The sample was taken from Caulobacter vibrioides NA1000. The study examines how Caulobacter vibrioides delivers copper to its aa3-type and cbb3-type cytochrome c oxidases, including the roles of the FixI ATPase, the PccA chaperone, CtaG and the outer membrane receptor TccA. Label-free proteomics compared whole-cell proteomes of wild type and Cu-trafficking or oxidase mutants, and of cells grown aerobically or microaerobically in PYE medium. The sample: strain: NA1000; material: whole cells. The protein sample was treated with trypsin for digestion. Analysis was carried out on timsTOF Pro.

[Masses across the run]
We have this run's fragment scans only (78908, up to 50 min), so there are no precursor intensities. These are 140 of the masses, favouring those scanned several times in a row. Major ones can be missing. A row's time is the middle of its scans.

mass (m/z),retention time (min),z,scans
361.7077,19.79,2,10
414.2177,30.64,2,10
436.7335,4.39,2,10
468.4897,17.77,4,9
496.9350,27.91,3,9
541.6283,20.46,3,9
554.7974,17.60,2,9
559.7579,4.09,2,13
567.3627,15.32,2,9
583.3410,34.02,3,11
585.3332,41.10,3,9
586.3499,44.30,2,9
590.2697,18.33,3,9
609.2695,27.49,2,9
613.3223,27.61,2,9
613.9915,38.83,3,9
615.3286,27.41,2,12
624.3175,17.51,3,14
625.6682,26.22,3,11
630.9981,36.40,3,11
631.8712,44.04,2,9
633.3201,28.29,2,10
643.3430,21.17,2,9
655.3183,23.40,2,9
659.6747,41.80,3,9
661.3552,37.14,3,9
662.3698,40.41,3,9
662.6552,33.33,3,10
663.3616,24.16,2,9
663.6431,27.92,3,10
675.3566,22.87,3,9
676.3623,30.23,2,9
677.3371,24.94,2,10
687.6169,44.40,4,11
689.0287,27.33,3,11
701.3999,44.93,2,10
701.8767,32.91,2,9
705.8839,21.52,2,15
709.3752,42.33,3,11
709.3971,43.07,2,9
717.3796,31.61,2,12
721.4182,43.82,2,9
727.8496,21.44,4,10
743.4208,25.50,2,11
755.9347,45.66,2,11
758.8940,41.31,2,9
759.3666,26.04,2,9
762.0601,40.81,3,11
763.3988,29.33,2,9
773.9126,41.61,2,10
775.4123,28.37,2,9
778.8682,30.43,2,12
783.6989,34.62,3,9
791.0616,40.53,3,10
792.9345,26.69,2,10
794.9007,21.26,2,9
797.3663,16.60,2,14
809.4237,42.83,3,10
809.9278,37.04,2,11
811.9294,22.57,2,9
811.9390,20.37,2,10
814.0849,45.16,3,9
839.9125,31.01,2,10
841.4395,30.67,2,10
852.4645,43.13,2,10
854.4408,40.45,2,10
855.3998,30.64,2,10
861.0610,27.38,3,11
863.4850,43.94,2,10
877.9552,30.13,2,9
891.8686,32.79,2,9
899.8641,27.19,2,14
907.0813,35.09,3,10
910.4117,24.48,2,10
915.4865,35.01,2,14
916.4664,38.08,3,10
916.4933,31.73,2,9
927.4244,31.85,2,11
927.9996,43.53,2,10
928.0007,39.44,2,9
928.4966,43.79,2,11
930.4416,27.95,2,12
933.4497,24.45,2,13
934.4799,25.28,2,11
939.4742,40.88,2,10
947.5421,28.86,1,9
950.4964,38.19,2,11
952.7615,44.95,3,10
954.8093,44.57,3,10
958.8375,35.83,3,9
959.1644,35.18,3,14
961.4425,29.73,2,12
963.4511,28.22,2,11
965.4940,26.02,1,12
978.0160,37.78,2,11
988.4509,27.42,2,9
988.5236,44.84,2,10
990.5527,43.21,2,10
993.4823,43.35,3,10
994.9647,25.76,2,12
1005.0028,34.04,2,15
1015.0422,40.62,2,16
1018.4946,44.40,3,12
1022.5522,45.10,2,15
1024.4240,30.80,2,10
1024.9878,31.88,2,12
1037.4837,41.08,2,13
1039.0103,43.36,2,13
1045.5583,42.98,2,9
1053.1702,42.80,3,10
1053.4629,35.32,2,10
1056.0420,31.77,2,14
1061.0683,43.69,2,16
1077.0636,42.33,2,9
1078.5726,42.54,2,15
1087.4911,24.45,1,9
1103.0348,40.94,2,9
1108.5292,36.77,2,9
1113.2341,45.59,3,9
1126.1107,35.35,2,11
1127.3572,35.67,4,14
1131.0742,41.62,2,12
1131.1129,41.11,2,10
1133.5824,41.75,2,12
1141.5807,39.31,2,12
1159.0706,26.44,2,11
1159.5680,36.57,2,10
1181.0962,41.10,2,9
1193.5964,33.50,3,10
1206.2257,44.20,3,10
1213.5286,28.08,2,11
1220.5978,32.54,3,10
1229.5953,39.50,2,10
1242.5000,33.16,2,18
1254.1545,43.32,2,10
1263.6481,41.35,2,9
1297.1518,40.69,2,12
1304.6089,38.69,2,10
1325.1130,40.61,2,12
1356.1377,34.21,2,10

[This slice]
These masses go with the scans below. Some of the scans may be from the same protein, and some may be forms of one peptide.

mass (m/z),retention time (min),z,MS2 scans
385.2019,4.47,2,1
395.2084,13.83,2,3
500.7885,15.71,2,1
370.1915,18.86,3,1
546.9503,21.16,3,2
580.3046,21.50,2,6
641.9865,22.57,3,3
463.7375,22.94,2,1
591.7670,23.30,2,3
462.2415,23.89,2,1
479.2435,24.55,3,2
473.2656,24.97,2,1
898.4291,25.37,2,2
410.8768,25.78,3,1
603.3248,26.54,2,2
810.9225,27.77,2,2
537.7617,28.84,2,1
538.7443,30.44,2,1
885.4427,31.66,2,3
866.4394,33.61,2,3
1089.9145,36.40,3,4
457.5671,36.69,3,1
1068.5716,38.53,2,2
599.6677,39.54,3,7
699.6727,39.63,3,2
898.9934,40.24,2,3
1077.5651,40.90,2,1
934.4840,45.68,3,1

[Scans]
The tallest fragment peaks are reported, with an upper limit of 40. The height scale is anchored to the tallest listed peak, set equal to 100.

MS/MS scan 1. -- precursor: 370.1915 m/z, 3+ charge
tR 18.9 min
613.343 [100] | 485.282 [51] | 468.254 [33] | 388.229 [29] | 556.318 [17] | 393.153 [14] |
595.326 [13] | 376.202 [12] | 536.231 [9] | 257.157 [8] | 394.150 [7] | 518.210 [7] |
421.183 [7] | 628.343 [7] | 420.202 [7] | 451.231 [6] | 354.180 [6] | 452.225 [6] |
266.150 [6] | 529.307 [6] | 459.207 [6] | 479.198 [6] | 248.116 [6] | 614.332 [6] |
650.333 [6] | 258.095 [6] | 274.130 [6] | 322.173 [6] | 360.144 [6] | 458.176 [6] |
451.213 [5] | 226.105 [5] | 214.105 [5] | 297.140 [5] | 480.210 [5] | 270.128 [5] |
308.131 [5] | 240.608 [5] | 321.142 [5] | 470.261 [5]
First choice: WATHGAPNVR, 90%
Protein: Glutamine--fructose-6-phosphate aminotransferase [isomerizing] (glmS, Q9ABV2)
Ions assigned: 257.16 y2-NH3+, 388.23 y3+, 468.25 y4-NH3+, 485.28 y4+, 556.32 y5+, 613.34 y6+

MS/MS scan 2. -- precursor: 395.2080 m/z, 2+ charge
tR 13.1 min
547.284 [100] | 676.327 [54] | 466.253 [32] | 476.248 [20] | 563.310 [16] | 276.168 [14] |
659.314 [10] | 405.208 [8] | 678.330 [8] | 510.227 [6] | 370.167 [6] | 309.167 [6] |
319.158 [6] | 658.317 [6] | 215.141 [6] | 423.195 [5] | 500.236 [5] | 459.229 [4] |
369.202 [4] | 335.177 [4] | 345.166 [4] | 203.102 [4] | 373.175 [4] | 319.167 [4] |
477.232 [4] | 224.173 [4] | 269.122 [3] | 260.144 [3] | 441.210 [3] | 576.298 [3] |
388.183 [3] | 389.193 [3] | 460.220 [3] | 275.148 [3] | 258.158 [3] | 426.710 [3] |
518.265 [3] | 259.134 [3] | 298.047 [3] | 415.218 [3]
First choice: LEAAETR, 95%
Protein: Localization factor PodJL (podJ, B8GXA0)
Ions assigned: 215.14 a2+, 258.16 y2-H2O+, 276.17 y2+, 388.18 y3-NH3+, 405.21 y3+, 476.25 y4+, 547.28 y5+, 658.32 y6-H2O+, 676.33 y6+

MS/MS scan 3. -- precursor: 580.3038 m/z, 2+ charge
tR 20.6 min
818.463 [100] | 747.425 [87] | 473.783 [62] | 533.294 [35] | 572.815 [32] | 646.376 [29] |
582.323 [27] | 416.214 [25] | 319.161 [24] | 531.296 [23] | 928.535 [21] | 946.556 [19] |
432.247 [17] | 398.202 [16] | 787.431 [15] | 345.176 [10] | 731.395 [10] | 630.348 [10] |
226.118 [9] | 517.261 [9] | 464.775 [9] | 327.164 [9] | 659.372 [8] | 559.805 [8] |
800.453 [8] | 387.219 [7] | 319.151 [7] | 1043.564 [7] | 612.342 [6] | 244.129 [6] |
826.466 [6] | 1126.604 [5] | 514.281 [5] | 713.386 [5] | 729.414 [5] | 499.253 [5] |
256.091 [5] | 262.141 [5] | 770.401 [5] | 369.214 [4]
First choice: ADSVQAQALEK, 60%
Protein: Localization factor PodJL (podJ, B8GXA0), if the peptide is right
Ions assigned: 256.09 b3-H2O+, 659.37 y6+, 770.40 y7-NH3+, 787.43 y7+

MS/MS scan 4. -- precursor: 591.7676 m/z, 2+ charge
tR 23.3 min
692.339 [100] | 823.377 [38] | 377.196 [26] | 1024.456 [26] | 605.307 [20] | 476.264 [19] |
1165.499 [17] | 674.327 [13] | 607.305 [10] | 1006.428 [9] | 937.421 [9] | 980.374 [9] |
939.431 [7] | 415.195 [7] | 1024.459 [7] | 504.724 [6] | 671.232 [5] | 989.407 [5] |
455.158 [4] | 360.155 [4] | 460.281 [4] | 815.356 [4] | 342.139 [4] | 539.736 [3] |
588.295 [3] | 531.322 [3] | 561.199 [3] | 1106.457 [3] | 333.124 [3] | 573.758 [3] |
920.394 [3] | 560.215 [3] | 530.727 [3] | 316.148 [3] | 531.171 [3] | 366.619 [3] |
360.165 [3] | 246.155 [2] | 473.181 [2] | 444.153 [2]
First choice: SASNMSEVMAR, 99%
Protein: Glutamine--fructose-6-phosphate aminotransferase [isomerizing] (glmS, Q9ABV2)
Ions assigned: 246.16 y2+, 316.15 internal SEV, 333.12 internal SNM, 342.14 b4-H2O+, 360.16 b4+, 360.17 y3-NH3+, 377.20 y3+, 473.18 b5-H2O+, 476.26 y4+, 539.74 y10-NH3++, 560.22 b6-H2O+, 561.20 b6-NH3+, 605.31 y5+, 674.33 y6-H2O+, 692.34 y6+, 823.38 y7+, 920.39 y8-NH3+, 937.42 y8+, 1024.46 y9+

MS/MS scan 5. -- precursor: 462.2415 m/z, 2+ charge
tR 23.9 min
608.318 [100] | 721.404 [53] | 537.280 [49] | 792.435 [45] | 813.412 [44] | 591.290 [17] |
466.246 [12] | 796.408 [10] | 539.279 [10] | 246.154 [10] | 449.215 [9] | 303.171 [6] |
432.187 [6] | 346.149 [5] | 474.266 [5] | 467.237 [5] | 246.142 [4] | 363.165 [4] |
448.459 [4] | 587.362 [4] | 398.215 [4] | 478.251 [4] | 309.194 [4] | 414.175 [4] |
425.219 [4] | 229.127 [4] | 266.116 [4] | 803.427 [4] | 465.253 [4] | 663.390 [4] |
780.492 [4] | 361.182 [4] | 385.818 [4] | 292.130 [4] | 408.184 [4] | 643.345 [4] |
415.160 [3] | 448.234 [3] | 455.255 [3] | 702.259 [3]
First choice: MAIAAYQR, 99%
Protein: Localization factor PodJL (podJ, B8GXA0)
Ions assigned: 292.13 internal YQ, 363.17 internal AYQ, 448.23 y3-H2O+, 449.22 y3-NH3+, 466.25 y3+, 537.28 y4+, 591.29 y5-NH3+, 608.32 y5+, 721.40 y6+, 792.44 y7+

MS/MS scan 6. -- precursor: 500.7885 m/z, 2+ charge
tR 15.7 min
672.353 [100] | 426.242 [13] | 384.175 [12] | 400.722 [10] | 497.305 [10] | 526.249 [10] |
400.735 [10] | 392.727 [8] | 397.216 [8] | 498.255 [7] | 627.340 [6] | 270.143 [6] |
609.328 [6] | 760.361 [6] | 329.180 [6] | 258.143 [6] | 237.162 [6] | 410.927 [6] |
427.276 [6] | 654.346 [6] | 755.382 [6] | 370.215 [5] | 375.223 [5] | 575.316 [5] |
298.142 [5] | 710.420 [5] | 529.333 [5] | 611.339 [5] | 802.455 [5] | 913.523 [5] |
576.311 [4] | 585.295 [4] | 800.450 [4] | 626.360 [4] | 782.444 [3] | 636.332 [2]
First choice: unassigned

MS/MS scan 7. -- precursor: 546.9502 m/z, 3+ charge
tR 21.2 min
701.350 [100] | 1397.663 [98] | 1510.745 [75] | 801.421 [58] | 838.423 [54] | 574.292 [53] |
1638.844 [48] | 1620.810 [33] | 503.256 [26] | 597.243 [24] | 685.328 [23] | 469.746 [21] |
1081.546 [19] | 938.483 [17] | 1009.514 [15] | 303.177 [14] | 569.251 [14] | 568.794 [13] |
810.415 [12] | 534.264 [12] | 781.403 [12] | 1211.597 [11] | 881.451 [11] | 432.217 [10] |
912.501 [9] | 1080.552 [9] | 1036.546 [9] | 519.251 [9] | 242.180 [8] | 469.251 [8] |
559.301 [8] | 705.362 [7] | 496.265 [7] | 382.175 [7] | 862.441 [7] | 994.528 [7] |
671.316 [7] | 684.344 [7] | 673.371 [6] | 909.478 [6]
First choice: KLGEMAAHVQAAEQR, 99%
Protein: Localization factor PodJL (podJ, B8GXA0)
Ions assigned: 303.18 y2+, 432.22 y3+, 469.25 b9++, 469.75 y8++, 496.27 y9-H2O++, 503.26 y4+, 568.79 b11++, 574.29 y5+, 684.34 b7-NH3+, 685.33 y6-NH3+, 801.42 y7+, 838.42 b8+, 938.48 y8+, 1009.51 y9+, 1080.55 y10+, 1211.60 y11+, 1397.66 y13+, 1510.75 y14+, 1638.84 parent+

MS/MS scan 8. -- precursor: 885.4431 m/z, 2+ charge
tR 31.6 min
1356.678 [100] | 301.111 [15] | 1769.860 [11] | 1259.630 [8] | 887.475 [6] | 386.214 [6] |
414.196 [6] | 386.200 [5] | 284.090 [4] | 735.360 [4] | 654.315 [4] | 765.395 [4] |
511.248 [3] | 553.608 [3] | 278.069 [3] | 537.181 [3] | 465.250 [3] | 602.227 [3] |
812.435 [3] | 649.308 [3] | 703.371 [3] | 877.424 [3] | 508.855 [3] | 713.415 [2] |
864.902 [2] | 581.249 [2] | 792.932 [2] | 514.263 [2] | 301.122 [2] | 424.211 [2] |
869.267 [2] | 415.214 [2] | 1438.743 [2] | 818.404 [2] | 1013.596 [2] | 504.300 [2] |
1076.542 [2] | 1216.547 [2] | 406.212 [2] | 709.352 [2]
First choice: DQGLPPTGSVDAETLNR, 90%
Protein: Localization factor PodJL (podJ, B8GXA0)
Ions assigned: 284.09 b3-NH3+, 301.11 b3+, 386.20 a4+, 414.20 b4+, 511.25 b5+, 703.37 y6+, 709.35 b7+, 818.40 y7+, 1259.63 y12+, 1356.68 y13+, 1769.86 parent+

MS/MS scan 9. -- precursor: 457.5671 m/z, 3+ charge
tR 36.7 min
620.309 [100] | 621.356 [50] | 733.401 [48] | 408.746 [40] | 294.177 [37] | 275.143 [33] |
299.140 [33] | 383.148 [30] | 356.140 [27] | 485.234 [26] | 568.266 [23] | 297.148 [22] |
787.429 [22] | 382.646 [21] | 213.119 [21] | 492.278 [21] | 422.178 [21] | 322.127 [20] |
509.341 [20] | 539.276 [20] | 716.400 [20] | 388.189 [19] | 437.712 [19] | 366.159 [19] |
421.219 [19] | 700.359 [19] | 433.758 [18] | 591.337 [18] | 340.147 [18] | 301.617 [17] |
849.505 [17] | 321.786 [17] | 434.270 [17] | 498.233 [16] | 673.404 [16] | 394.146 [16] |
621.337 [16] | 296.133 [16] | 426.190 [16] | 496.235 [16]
First choice: AMHNLALYYFK, 90%
Protein: Localization factor PodJL (podJ, B8GXA0)
Ions assigned: 294.18 y2+, 322.13 b3-H2O+, 340.15 b3+, 383.15 internal MHN, 496.24 internal MHNL, 620.31 y4+, 733.40 y5+

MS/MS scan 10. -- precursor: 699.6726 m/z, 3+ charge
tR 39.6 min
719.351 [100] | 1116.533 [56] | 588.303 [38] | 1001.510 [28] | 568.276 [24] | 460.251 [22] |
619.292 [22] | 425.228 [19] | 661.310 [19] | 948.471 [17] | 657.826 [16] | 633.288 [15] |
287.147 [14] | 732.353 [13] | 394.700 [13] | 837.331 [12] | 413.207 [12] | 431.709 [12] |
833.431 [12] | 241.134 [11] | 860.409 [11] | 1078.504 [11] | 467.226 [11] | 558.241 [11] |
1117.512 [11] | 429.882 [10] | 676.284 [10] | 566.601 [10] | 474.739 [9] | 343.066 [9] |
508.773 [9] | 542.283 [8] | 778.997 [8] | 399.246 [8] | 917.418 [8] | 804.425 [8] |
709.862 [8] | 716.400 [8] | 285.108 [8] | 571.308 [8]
First choice: QPIHAMAGAAADMLMQGVER, 90%
Protein: LacI-family transcriptional regulator (CCNA_02132, A0A0H3C9V7)
Ions assigned: 394.70 b8-H2O++, 460.25 y4+, 474.74 b10++, 588.30 y5+, 633.29 b13++, 661.31 b6-NH3+, 719.35 y6+, 732.35 b7-NH3+, 860.41 b9-NH3+, 948.47 b10+, 1001.51 b11-H2O+, 1078.50 y9+, 1116.53 b12-H2O+, 1117.51 b12-NH3+

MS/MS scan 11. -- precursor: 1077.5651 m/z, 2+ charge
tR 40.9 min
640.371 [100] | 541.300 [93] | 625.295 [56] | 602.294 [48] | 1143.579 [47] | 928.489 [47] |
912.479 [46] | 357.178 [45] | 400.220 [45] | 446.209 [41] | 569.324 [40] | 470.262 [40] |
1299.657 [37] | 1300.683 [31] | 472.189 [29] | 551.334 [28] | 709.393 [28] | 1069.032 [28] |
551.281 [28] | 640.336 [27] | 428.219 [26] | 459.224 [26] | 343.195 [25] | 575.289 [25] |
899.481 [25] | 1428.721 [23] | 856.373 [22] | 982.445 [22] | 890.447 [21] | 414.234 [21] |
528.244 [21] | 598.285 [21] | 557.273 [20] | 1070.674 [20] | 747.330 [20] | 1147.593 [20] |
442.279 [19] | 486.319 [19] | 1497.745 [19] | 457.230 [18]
First choice: unassigned

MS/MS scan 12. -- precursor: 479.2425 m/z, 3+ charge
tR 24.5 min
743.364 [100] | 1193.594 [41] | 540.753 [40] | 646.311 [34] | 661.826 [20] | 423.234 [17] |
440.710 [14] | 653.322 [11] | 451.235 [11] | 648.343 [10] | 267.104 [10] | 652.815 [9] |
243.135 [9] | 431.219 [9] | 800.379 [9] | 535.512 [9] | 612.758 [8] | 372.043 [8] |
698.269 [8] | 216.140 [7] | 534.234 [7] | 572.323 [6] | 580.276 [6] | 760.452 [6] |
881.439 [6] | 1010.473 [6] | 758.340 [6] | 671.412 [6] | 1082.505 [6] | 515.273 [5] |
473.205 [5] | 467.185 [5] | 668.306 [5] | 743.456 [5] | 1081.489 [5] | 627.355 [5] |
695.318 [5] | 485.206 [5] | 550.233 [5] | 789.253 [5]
First choice: IEIAEHPADEVGR, 99%
Protein: Localization factor PodJL (podJ, B8GXA0)
Ions assigned: 243.14 b2+, 431.22 b8++, 440.71 y8++, 540.75 y10++, 646.31 y6+, 652.82 y12-H2O++, 653.32 y12-H2O++ 13C, 661.83 y12++, 743.36 y7+, 1193.59 y11+

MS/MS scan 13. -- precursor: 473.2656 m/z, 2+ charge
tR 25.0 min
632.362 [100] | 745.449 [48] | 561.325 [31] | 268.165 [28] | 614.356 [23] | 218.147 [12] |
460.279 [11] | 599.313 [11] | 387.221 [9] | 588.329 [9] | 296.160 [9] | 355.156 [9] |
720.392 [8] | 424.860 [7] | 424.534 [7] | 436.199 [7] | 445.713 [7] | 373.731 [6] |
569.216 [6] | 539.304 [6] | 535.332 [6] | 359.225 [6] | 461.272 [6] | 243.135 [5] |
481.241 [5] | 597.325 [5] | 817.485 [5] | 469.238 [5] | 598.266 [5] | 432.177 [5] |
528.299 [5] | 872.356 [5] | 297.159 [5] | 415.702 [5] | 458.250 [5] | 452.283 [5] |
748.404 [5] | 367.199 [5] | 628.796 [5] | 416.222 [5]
First choice: EAIATLEAK, 99%
Protein: Localization factor PodJL (podJ, B8GXA0)
Ions assigned: 218.15 y2+, 243.14 internal LE, 296.16 b3-H2O+, 367.20 b4-H2O+, 460.28 y4+, 561.33 y5+, 614.36 y6-H2O+, 632.36 y6+, 745.45 y7+

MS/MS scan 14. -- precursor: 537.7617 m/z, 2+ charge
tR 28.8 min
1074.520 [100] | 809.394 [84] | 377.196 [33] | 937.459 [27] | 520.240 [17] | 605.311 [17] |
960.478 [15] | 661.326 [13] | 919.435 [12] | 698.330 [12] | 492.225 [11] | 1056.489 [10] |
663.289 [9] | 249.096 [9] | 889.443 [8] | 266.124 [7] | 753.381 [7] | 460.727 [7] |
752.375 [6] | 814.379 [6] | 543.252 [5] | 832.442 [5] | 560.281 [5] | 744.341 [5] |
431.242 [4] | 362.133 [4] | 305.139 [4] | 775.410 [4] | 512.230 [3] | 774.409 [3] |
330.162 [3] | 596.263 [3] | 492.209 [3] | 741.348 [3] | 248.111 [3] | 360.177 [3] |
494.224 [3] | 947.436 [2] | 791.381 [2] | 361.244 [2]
First choice: HQGFLDAMR, 99%
Protein: LacI-family transcriptional regulator (CCNA_02132, A0A0H3C9V7)
Ions assigned: 248.11 b2-H2O+, 249.10 b2-NH3+, 266.12 b2+, 305.14 b3-H2O+, 377.20 y3+, 460.73 y8-NH3++, 492.23 y4+, 605.31 y5+, 698.33 b6+, 752.38 y6+, 791.38 y7-H2O+, 809.39 y7+, 919.44 y8-H2O+, 937.46 y8+, 1074.52 parent+

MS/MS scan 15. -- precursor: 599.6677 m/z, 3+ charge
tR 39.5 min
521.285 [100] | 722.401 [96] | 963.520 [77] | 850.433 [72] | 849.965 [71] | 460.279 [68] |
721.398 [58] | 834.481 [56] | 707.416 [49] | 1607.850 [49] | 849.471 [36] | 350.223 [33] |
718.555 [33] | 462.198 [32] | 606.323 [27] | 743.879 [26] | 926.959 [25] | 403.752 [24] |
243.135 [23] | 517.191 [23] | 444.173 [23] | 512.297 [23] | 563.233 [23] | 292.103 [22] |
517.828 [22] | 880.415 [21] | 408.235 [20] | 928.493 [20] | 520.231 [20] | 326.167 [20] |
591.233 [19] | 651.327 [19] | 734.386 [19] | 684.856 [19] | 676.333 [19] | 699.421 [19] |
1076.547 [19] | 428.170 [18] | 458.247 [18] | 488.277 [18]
First choice: VTLVHNGIIENFAELK, 90%
Protein: Glutamine--fructose-6-phosphate aminotransferase [isomerizing] (glmS, Q9ABV2)
Ions assigned: 460.28 y4+, 462.20 internal ENFA, 721.40 b7+, 834.48 b8+, 849.47 y15++, 850.43 y7+, 963.52 y8+

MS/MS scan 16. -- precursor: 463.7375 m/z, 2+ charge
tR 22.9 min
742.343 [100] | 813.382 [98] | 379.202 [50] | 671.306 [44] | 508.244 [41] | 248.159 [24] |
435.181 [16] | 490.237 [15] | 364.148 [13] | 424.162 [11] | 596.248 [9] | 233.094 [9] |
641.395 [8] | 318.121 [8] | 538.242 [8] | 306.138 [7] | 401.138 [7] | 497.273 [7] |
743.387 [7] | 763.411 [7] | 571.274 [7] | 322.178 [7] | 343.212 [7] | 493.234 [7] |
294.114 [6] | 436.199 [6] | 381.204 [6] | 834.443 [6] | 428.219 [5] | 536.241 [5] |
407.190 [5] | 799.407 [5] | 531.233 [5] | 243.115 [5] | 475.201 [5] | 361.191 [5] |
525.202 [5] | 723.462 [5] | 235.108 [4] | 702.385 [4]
First choice: LAAYEMTK, 99%
Protein: LacI-family transcriptional regulator (CCNA_02132, A0A0H3C9V7)
Ions assigned: 233.09 internal MT, 235.11 internal AY, 248.16 y2+, 361.19 y3-H2O+, 364.15 internal AYE, 379.20 y3+, 407.19 y7++, 490.24 y4-H2O+, 508.24 y4+, 525.20 internal YEMT, 671.31 y5+, 742.34 y6+, 813.38 y7+

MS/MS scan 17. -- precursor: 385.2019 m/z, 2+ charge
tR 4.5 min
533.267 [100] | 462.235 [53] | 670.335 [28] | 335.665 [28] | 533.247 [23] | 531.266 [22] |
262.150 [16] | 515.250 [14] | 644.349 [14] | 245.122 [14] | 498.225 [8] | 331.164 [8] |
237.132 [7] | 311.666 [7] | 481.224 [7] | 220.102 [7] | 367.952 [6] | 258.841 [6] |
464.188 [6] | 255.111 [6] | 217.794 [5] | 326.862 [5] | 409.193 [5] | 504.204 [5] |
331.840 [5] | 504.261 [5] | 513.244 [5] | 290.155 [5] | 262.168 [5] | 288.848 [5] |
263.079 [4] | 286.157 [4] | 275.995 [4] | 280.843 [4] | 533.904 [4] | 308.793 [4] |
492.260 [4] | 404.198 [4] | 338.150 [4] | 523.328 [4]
First choice: VHAAESR, 98%
Protein: Localization factor PodJL (podJ, B8GXA0)
Ions assigned: 237.13 b2+, 245.12 y2-NH3+, 262.15 y2+, 335.67 y6++, 462.24 y4+, 515.25 y5-H2O+, 533.27 y5+, 670.34 y6+

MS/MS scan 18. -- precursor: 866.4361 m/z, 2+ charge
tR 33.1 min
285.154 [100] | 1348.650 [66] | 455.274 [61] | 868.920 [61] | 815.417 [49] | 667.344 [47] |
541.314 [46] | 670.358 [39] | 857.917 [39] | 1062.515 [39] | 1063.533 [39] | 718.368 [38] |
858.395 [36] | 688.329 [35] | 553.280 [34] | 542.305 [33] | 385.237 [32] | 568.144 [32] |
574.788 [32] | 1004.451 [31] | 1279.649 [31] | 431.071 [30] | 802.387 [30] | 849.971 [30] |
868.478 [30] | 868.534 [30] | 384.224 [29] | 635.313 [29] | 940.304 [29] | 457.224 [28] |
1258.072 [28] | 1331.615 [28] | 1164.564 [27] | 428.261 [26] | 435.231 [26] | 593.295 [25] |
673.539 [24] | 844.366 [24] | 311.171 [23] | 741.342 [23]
First choice: NGIVANTMVDPSVSAEK, 60%
Protein: Phosphodiesterase I/nucleotide pyrophosphatase (CCNA_01336, A0A0H3C690), if the peptide is right
Ions assigned: 285.15 b3+, 384.22 b4+, 670.36 b7+, 857.92 parent-NH3++, 1062.52 y10+, 1331.62 y13-NH3+, 1348.65 y13+

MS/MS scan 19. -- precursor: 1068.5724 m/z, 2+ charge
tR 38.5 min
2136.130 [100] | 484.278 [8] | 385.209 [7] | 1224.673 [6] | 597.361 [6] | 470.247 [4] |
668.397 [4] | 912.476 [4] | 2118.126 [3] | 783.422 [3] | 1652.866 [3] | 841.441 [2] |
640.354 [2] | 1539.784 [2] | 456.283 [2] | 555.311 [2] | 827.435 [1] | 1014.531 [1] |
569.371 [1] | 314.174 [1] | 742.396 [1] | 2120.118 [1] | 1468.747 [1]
First choice: ALEAVLADEPLTATTGIGHTR, 99%
Protein: Glutamine--fructose-6-phosphate aminotransferase [isomerizing] (glmS, Q9ABV2)
Ions assigned: 314.17 b3+, 385.21 b4+, 456.28 a5+, 470.25 y4+, 484.28 b5+, 555.31 y11-H2O++, 569.37 a6+, 597.36 b6+, 640.35 y6+, 668.40 b7+, 783.42 b8+, 912.48 b9+, 1014.53 y10+, 1224.67 y12+, 1468.75 y14+, 1539.78 y15+, 1652.87 y16+, 2136.13 parent+

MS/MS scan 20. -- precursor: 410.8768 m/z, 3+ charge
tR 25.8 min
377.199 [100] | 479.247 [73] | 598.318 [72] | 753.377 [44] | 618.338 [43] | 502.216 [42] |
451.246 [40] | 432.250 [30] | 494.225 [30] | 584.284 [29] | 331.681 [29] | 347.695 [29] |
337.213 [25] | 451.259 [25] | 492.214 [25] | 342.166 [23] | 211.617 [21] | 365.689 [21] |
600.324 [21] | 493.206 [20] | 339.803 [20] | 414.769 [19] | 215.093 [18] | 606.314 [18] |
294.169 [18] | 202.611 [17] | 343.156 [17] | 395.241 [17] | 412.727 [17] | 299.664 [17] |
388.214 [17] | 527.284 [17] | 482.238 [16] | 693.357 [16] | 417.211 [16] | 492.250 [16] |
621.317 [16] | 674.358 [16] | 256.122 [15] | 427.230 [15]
First choice: RHQGFLDAMR, 98%
Protein: LacI-family transcriptional regulator (CCNA_02132, A0A0H3C9V7)
Ions assigned: 202.61 b3-H2O++, 211.62 b3++, 294.17 b2+, 377.20 y3+, 479.25 b4+, 492.21 y4+

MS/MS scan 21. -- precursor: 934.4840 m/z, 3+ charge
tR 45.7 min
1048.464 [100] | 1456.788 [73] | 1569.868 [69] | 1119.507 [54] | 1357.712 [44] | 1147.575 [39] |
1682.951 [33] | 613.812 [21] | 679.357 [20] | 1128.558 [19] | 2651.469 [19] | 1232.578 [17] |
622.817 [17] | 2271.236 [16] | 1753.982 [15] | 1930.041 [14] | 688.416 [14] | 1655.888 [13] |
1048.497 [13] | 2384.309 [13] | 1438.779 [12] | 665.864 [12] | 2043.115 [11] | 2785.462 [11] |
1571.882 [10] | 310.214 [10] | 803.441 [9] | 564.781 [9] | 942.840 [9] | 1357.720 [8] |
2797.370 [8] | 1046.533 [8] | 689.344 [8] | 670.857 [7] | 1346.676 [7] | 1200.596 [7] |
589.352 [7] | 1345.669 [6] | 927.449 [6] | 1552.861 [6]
First choice: HGPIALVDDQTPIVILAPYDSYFEK, 90%
Protein: Glutamine--fructose-6-phosphate aminotransferase [isomerizing] (glmS, Q9ABV2)
Ions assigned: 310.21 internal PIV, 589.35 b6+, 613.81 b12-H2O++, 622.82 b12++, 679.36 b13++, 688.42 b7+, 803.44 b8+, 1046.53 b10+, 1048.46 y8+, 1119.51 y9+, 1147.58 b11+, 1232.58 y10+, 1345.67 y11+, 1346.68 y11+ 13C, 1357.71 b13+, 1438.78 b14-H2O+, 1456.79 b14+, 1569.87 b15+, 1682.95 b16+, 1753.98 b17+

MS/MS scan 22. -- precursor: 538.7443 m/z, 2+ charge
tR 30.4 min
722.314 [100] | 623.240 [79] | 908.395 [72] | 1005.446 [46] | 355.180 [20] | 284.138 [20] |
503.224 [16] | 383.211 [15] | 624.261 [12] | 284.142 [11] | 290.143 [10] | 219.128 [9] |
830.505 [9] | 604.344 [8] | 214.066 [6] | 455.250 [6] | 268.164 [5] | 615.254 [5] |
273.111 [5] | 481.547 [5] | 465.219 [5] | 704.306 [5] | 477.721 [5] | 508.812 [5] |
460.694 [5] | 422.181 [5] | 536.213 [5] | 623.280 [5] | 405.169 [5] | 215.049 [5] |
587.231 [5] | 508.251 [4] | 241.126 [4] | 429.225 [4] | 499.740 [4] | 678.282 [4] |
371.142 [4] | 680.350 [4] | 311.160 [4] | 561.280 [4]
First choice: APWVSMDDR, 99%
Protein: LacI-family transcriptional regulator (CCNA_02132, A0A0H3C9V7)
Ions assigned: 284.14 internal PW, 290.14 y2+, 355.18 b3+, 383.21 internal PWV, 405.17 y3+, 503.22 y8++, 536.21 y4+, 623.24 y5+, 704.31 y6-H2O+, 722.31 y6+, 908.40 y7+, 1005.45 y8+

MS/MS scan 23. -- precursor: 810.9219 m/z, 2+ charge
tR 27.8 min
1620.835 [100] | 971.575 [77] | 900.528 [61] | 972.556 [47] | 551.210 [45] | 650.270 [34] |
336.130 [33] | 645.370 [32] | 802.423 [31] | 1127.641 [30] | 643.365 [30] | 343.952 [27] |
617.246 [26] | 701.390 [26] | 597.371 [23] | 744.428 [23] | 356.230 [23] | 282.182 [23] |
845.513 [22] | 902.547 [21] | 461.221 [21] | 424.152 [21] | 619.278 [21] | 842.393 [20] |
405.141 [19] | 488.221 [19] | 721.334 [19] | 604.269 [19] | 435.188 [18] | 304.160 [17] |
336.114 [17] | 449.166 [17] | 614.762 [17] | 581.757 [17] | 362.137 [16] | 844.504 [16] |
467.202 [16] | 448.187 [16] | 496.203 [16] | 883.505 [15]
First choice: GYDSAGVAGVVGGKVER, 99%
Protein: Glutamine--fructose-6-phosphate aminotransferase [isomerizing] (glmS, Q9ABV2)
Ions assigned: 304.16 y2+, 336.11 b3+, 405.14 b4-H2O+, 551.21 b6+, 643.37 y14++, 645.37 y6+, 650.27 b7+, 744.43 y7+, 802.42 parent-NH3++, 883.51 y9-NH3+, 900.53 y9+, 971.58 y10+, 1127.64 y12+, 1620.84 parent+

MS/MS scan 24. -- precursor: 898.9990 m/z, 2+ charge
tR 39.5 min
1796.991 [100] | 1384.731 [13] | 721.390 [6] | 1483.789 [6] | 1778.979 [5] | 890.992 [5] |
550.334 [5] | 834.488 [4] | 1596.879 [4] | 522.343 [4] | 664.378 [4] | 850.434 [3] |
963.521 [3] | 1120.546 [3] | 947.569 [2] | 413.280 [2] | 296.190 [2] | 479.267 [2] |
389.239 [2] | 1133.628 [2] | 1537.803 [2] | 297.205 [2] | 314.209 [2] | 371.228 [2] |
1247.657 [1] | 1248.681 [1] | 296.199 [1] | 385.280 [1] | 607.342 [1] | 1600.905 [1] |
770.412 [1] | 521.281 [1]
The same neutral mass as scan 15, in a different charge state and at about the same time. The peaks in common include scan 15's b7+, b8+, y7+ and y8+.
First choice: VTLVHNGIIENFAELK, 99%
Protein: Glutamine--fructose-6-phosphate aminotransferase [isomerizing] (glmS, Q9ABV2)
Ions assigned: 296.20 b3-H2O+, 314.21 b3+, 371.23 y3-H2O+, 385.28 a4+, 389.24 y3+, 413.28 b4+, 522.34 a5+, 550.33 b5+, 607.34 y5+, 664.38 b6+, 721.39 b7+, 834.49 b8+, 850.43 y7+, 947.57 b9+, 963.52 y8+, 1133.63 y10+, 1247.66 y11+, 1384.73 y12+, 1483.79 y13+, 1537.80 b14+, 1596.88 y14+, 1796.99 parent+

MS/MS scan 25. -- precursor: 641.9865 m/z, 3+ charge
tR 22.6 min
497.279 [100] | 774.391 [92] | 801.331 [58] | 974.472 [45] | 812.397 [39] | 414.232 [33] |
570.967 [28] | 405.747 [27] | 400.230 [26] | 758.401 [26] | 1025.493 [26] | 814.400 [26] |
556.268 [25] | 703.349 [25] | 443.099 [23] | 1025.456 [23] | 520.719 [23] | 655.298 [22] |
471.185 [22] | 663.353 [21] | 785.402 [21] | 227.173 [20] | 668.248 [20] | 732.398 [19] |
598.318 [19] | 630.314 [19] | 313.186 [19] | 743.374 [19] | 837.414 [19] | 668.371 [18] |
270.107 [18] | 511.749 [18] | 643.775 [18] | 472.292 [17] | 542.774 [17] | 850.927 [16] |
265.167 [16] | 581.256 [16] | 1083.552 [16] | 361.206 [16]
First choice: KADVEVNGPEADTTPGAPR, 90%
Protein: Localization factor PodJL (podJ, B8GXA0)
Ions assigned: 400.23 y4+, 414.23 b4+, 497.28 y5+, 556.27 y11++, 655.30 b13-NH3++, 814.40 y8+

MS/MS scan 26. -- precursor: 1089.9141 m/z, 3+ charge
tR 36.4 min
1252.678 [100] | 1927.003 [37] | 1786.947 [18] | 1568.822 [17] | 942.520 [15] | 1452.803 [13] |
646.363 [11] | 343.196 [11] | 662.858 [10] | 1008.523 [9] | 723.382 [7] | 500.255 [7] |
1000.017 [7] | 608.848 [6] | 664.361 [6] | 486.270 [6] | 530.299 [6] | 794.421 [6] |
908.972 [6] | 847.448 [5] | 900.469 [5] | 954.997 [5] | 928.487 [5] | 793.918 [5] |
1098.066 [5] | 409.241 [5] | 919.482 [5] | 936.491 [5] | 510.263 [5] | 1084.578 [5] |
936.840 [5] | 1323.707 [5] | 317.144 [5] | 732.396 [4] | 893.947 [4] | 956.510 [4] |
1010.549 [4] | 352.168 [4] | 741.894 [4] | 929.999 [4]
First choice: SALAFRPQTQVQTASLSSAAPAAANANLGVAQR, 90%
Protein: Localization factor PodJL (podJ, B8GXA0)
Ions assigned: 317.14 internal SSAA, 343.20 b4+, 530.30 y5+, 646.36 b6+, 664.36 b12++, 732.40 y16-H2O++, 741.89 b14-NH3++, 793.92 b15++, 794.42 b15++ 13C, 928.49 b18-H2O++, 942.52 y9+, 1000.02 b20-NH3++, 1008.52 b20++, 1084.58 y11+, 1252.68 y13+, 1323.71 y14+, 1568.82 y17+, 1786.95 b17+, 1927.00 b19-H2O+

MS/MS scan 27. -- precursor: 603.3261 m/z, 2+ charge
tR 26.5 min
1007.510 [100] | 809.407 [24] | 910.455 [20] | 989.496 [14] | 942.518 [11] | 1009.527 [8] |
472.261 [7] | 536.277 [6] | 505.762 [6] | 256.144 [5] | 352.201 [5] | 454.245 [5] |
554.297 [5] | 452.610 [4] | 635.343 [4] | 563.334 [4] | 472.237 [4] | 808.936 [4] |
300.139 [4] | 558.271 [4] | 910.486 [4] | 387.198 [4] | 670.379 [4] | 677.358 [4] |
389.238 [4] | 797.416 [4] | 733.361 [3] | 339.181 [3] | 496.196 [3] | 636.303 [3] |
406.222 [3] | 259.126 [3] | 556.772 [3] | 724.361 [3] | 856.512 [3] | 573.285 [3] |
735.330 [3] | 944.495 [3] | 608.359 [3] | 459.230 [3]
First choice: VVPTSSVM[Oxidation]LEK, 99%
Protein: Glutamine--fructose-6-phosphate aminotransferase [isomerizing] (glmS, Q9ABV2)
Ions assigned: 259.13 y2-NH3+, 389.24 y3+, 472.24 internal PTSSV, 536.28 y4+, 635.34 y5+, 670.38 b7+, 809.41 y7+, 910.46 y8+, 989.50 y9-H2O+, 1007.51 y9+

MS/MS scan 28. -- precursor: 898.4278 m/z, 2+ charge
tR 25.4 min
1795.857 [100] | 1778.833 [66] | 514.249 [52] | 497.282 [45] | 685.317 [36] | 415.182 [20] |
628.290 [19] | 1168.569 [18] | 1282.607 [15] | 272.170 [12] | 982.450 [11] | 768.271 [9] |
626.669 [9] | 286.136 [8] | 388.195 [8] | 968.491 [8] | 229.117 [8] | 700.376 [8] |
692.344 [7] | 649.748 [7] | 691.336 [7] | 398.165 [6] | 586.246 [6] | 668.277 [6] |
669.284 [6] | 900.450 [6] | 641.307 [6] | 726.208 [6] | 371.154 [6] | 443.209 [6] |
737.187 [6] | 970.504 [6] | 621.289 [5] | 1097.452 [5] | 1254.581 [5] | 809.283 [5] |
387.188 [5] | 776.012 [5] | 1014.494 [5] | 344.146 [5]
First choice: ADVEVNGPEADTTPGAPR, 99%
Protein: Localization factor PodJL (podJ, B8GXA0)
Ions assigned: 229.12 internal VE, 272.17 y2+, 286.14 b3+, 344.15 internal DVE, 387.19 a4+, 398.17 internal NGPE, 415.18 b4+, 497.28 y5+, 514.25 b5+, 628.29 b6+, 668.28 b7-NH3+, 685.32 b7+, 691.34 y14++, 982.45 b10+, 1014.49 y10+, 1168.57 y12+, 1282.61 y13+

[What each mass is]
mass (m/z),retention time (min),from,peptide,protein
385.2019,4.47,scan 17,VHAAESR,podJ
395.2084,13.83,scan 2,LEAAETR,podJ
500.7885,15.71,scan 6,unknown,-
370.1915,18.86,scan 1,WATHGAPNVR,glmS
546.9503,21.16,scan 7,KLGEMAAHVQAAEQR,podJ
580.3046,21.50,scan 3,ADSVQAQALEK (uncertain),"podJ, if the peptide is right"
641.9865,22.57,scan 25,KADVEVNGPEADTTPGAPR,podJ
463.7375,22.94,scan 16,LAAYEMTK,LacI-family transcriptional regulator (A0A0H3C9V7)
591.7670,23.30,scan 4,SASNMSEVMAR,glmS
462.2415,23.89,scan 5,MAIAAYQR,podJ
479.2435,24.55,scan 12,IEIAEHPADEVGR,podJ
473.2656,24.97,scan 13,EAIATLEAK,podJ
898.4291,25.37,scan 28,ADVEVNGPEADTTPGAPR,podJ
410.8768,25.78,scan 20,RHQGFLDAMR,LacI-family transcriptional regulator (A0A0H3C9V7)
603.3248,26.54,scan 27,VVPTSSVM[Oxidation]LEK,glmS
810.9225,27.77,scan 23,GYDSAGVAGVVGGKVER,glmS
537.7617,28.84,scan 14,HQGFLDAMR,LacI-family transcriptional regulator (A0A0H3C9V7)
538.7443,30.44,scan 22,APWVSMDDR,LacI-family transcriptional regulator (A0A0H3C9V7)
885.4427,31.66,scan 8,DQGLPPTGSVDAETLNR,podJ
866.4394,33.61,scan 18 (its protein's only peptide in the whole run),NGIVANTMVDPSVSAEK (uncertain),"Phosphodiesterase I/nucleotide pyrophosphatase (A0A0H3C690), if the peptide is right (rests on one peptide)"
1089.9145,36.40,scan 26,SALAFRPQTQVQTASLSSAAPAAANANLGVAQR,podJ
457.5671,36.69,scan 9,AMHNLALYYFK,podJ
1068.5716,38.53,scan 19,ALEAVLADEPLTATTGIGHTR,glmS
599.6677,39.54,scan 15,VTLVHNGIIENFAELK,glmS
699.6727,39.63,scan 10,QPIHAMAGAAADMLMQGVER,LacI-family transcriptional regulator (A0A0H3C9V7)
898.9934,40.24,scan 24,VTLVHNGIIENFAELK,glmS
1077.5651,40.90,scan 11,unknown,-
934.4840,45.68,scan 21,HGPIALVDDQTPIVILAPYDSYFEK,glmS

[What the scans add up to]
- Scans 1, 4, 15, 19, 21, 23, 24 and 27: 7 peptides of Glutamine--fructose-6-phosphate aminotransferase [isomerizing] (glmS, Q9ABV2). These scans cover residues 28-44, 53-83, 93-108, 235-245 and 501-536 of its 606 residues.
- Scans 2, 5, 7, 8, 9, 12, 13, 17, 25, 26 and 28: 11 peptides of Localization factor PodJL (podJ, B8GXA0). These scans cover residues 73-85, 193-201, 225-231, 302-316, 339-345, 682-700, 796-806, 890-922 and 944-968 of its 974 residues. Scan 3 may belong here too.
- Scans 10, 14, 16, 20 and 22: 5 peptides of LacI-family transcriptional regulator (CCNA_02132, A0A0H3C9V7). These scans cover residues 157-173, 198-207 and 294-313 of its 339 residues.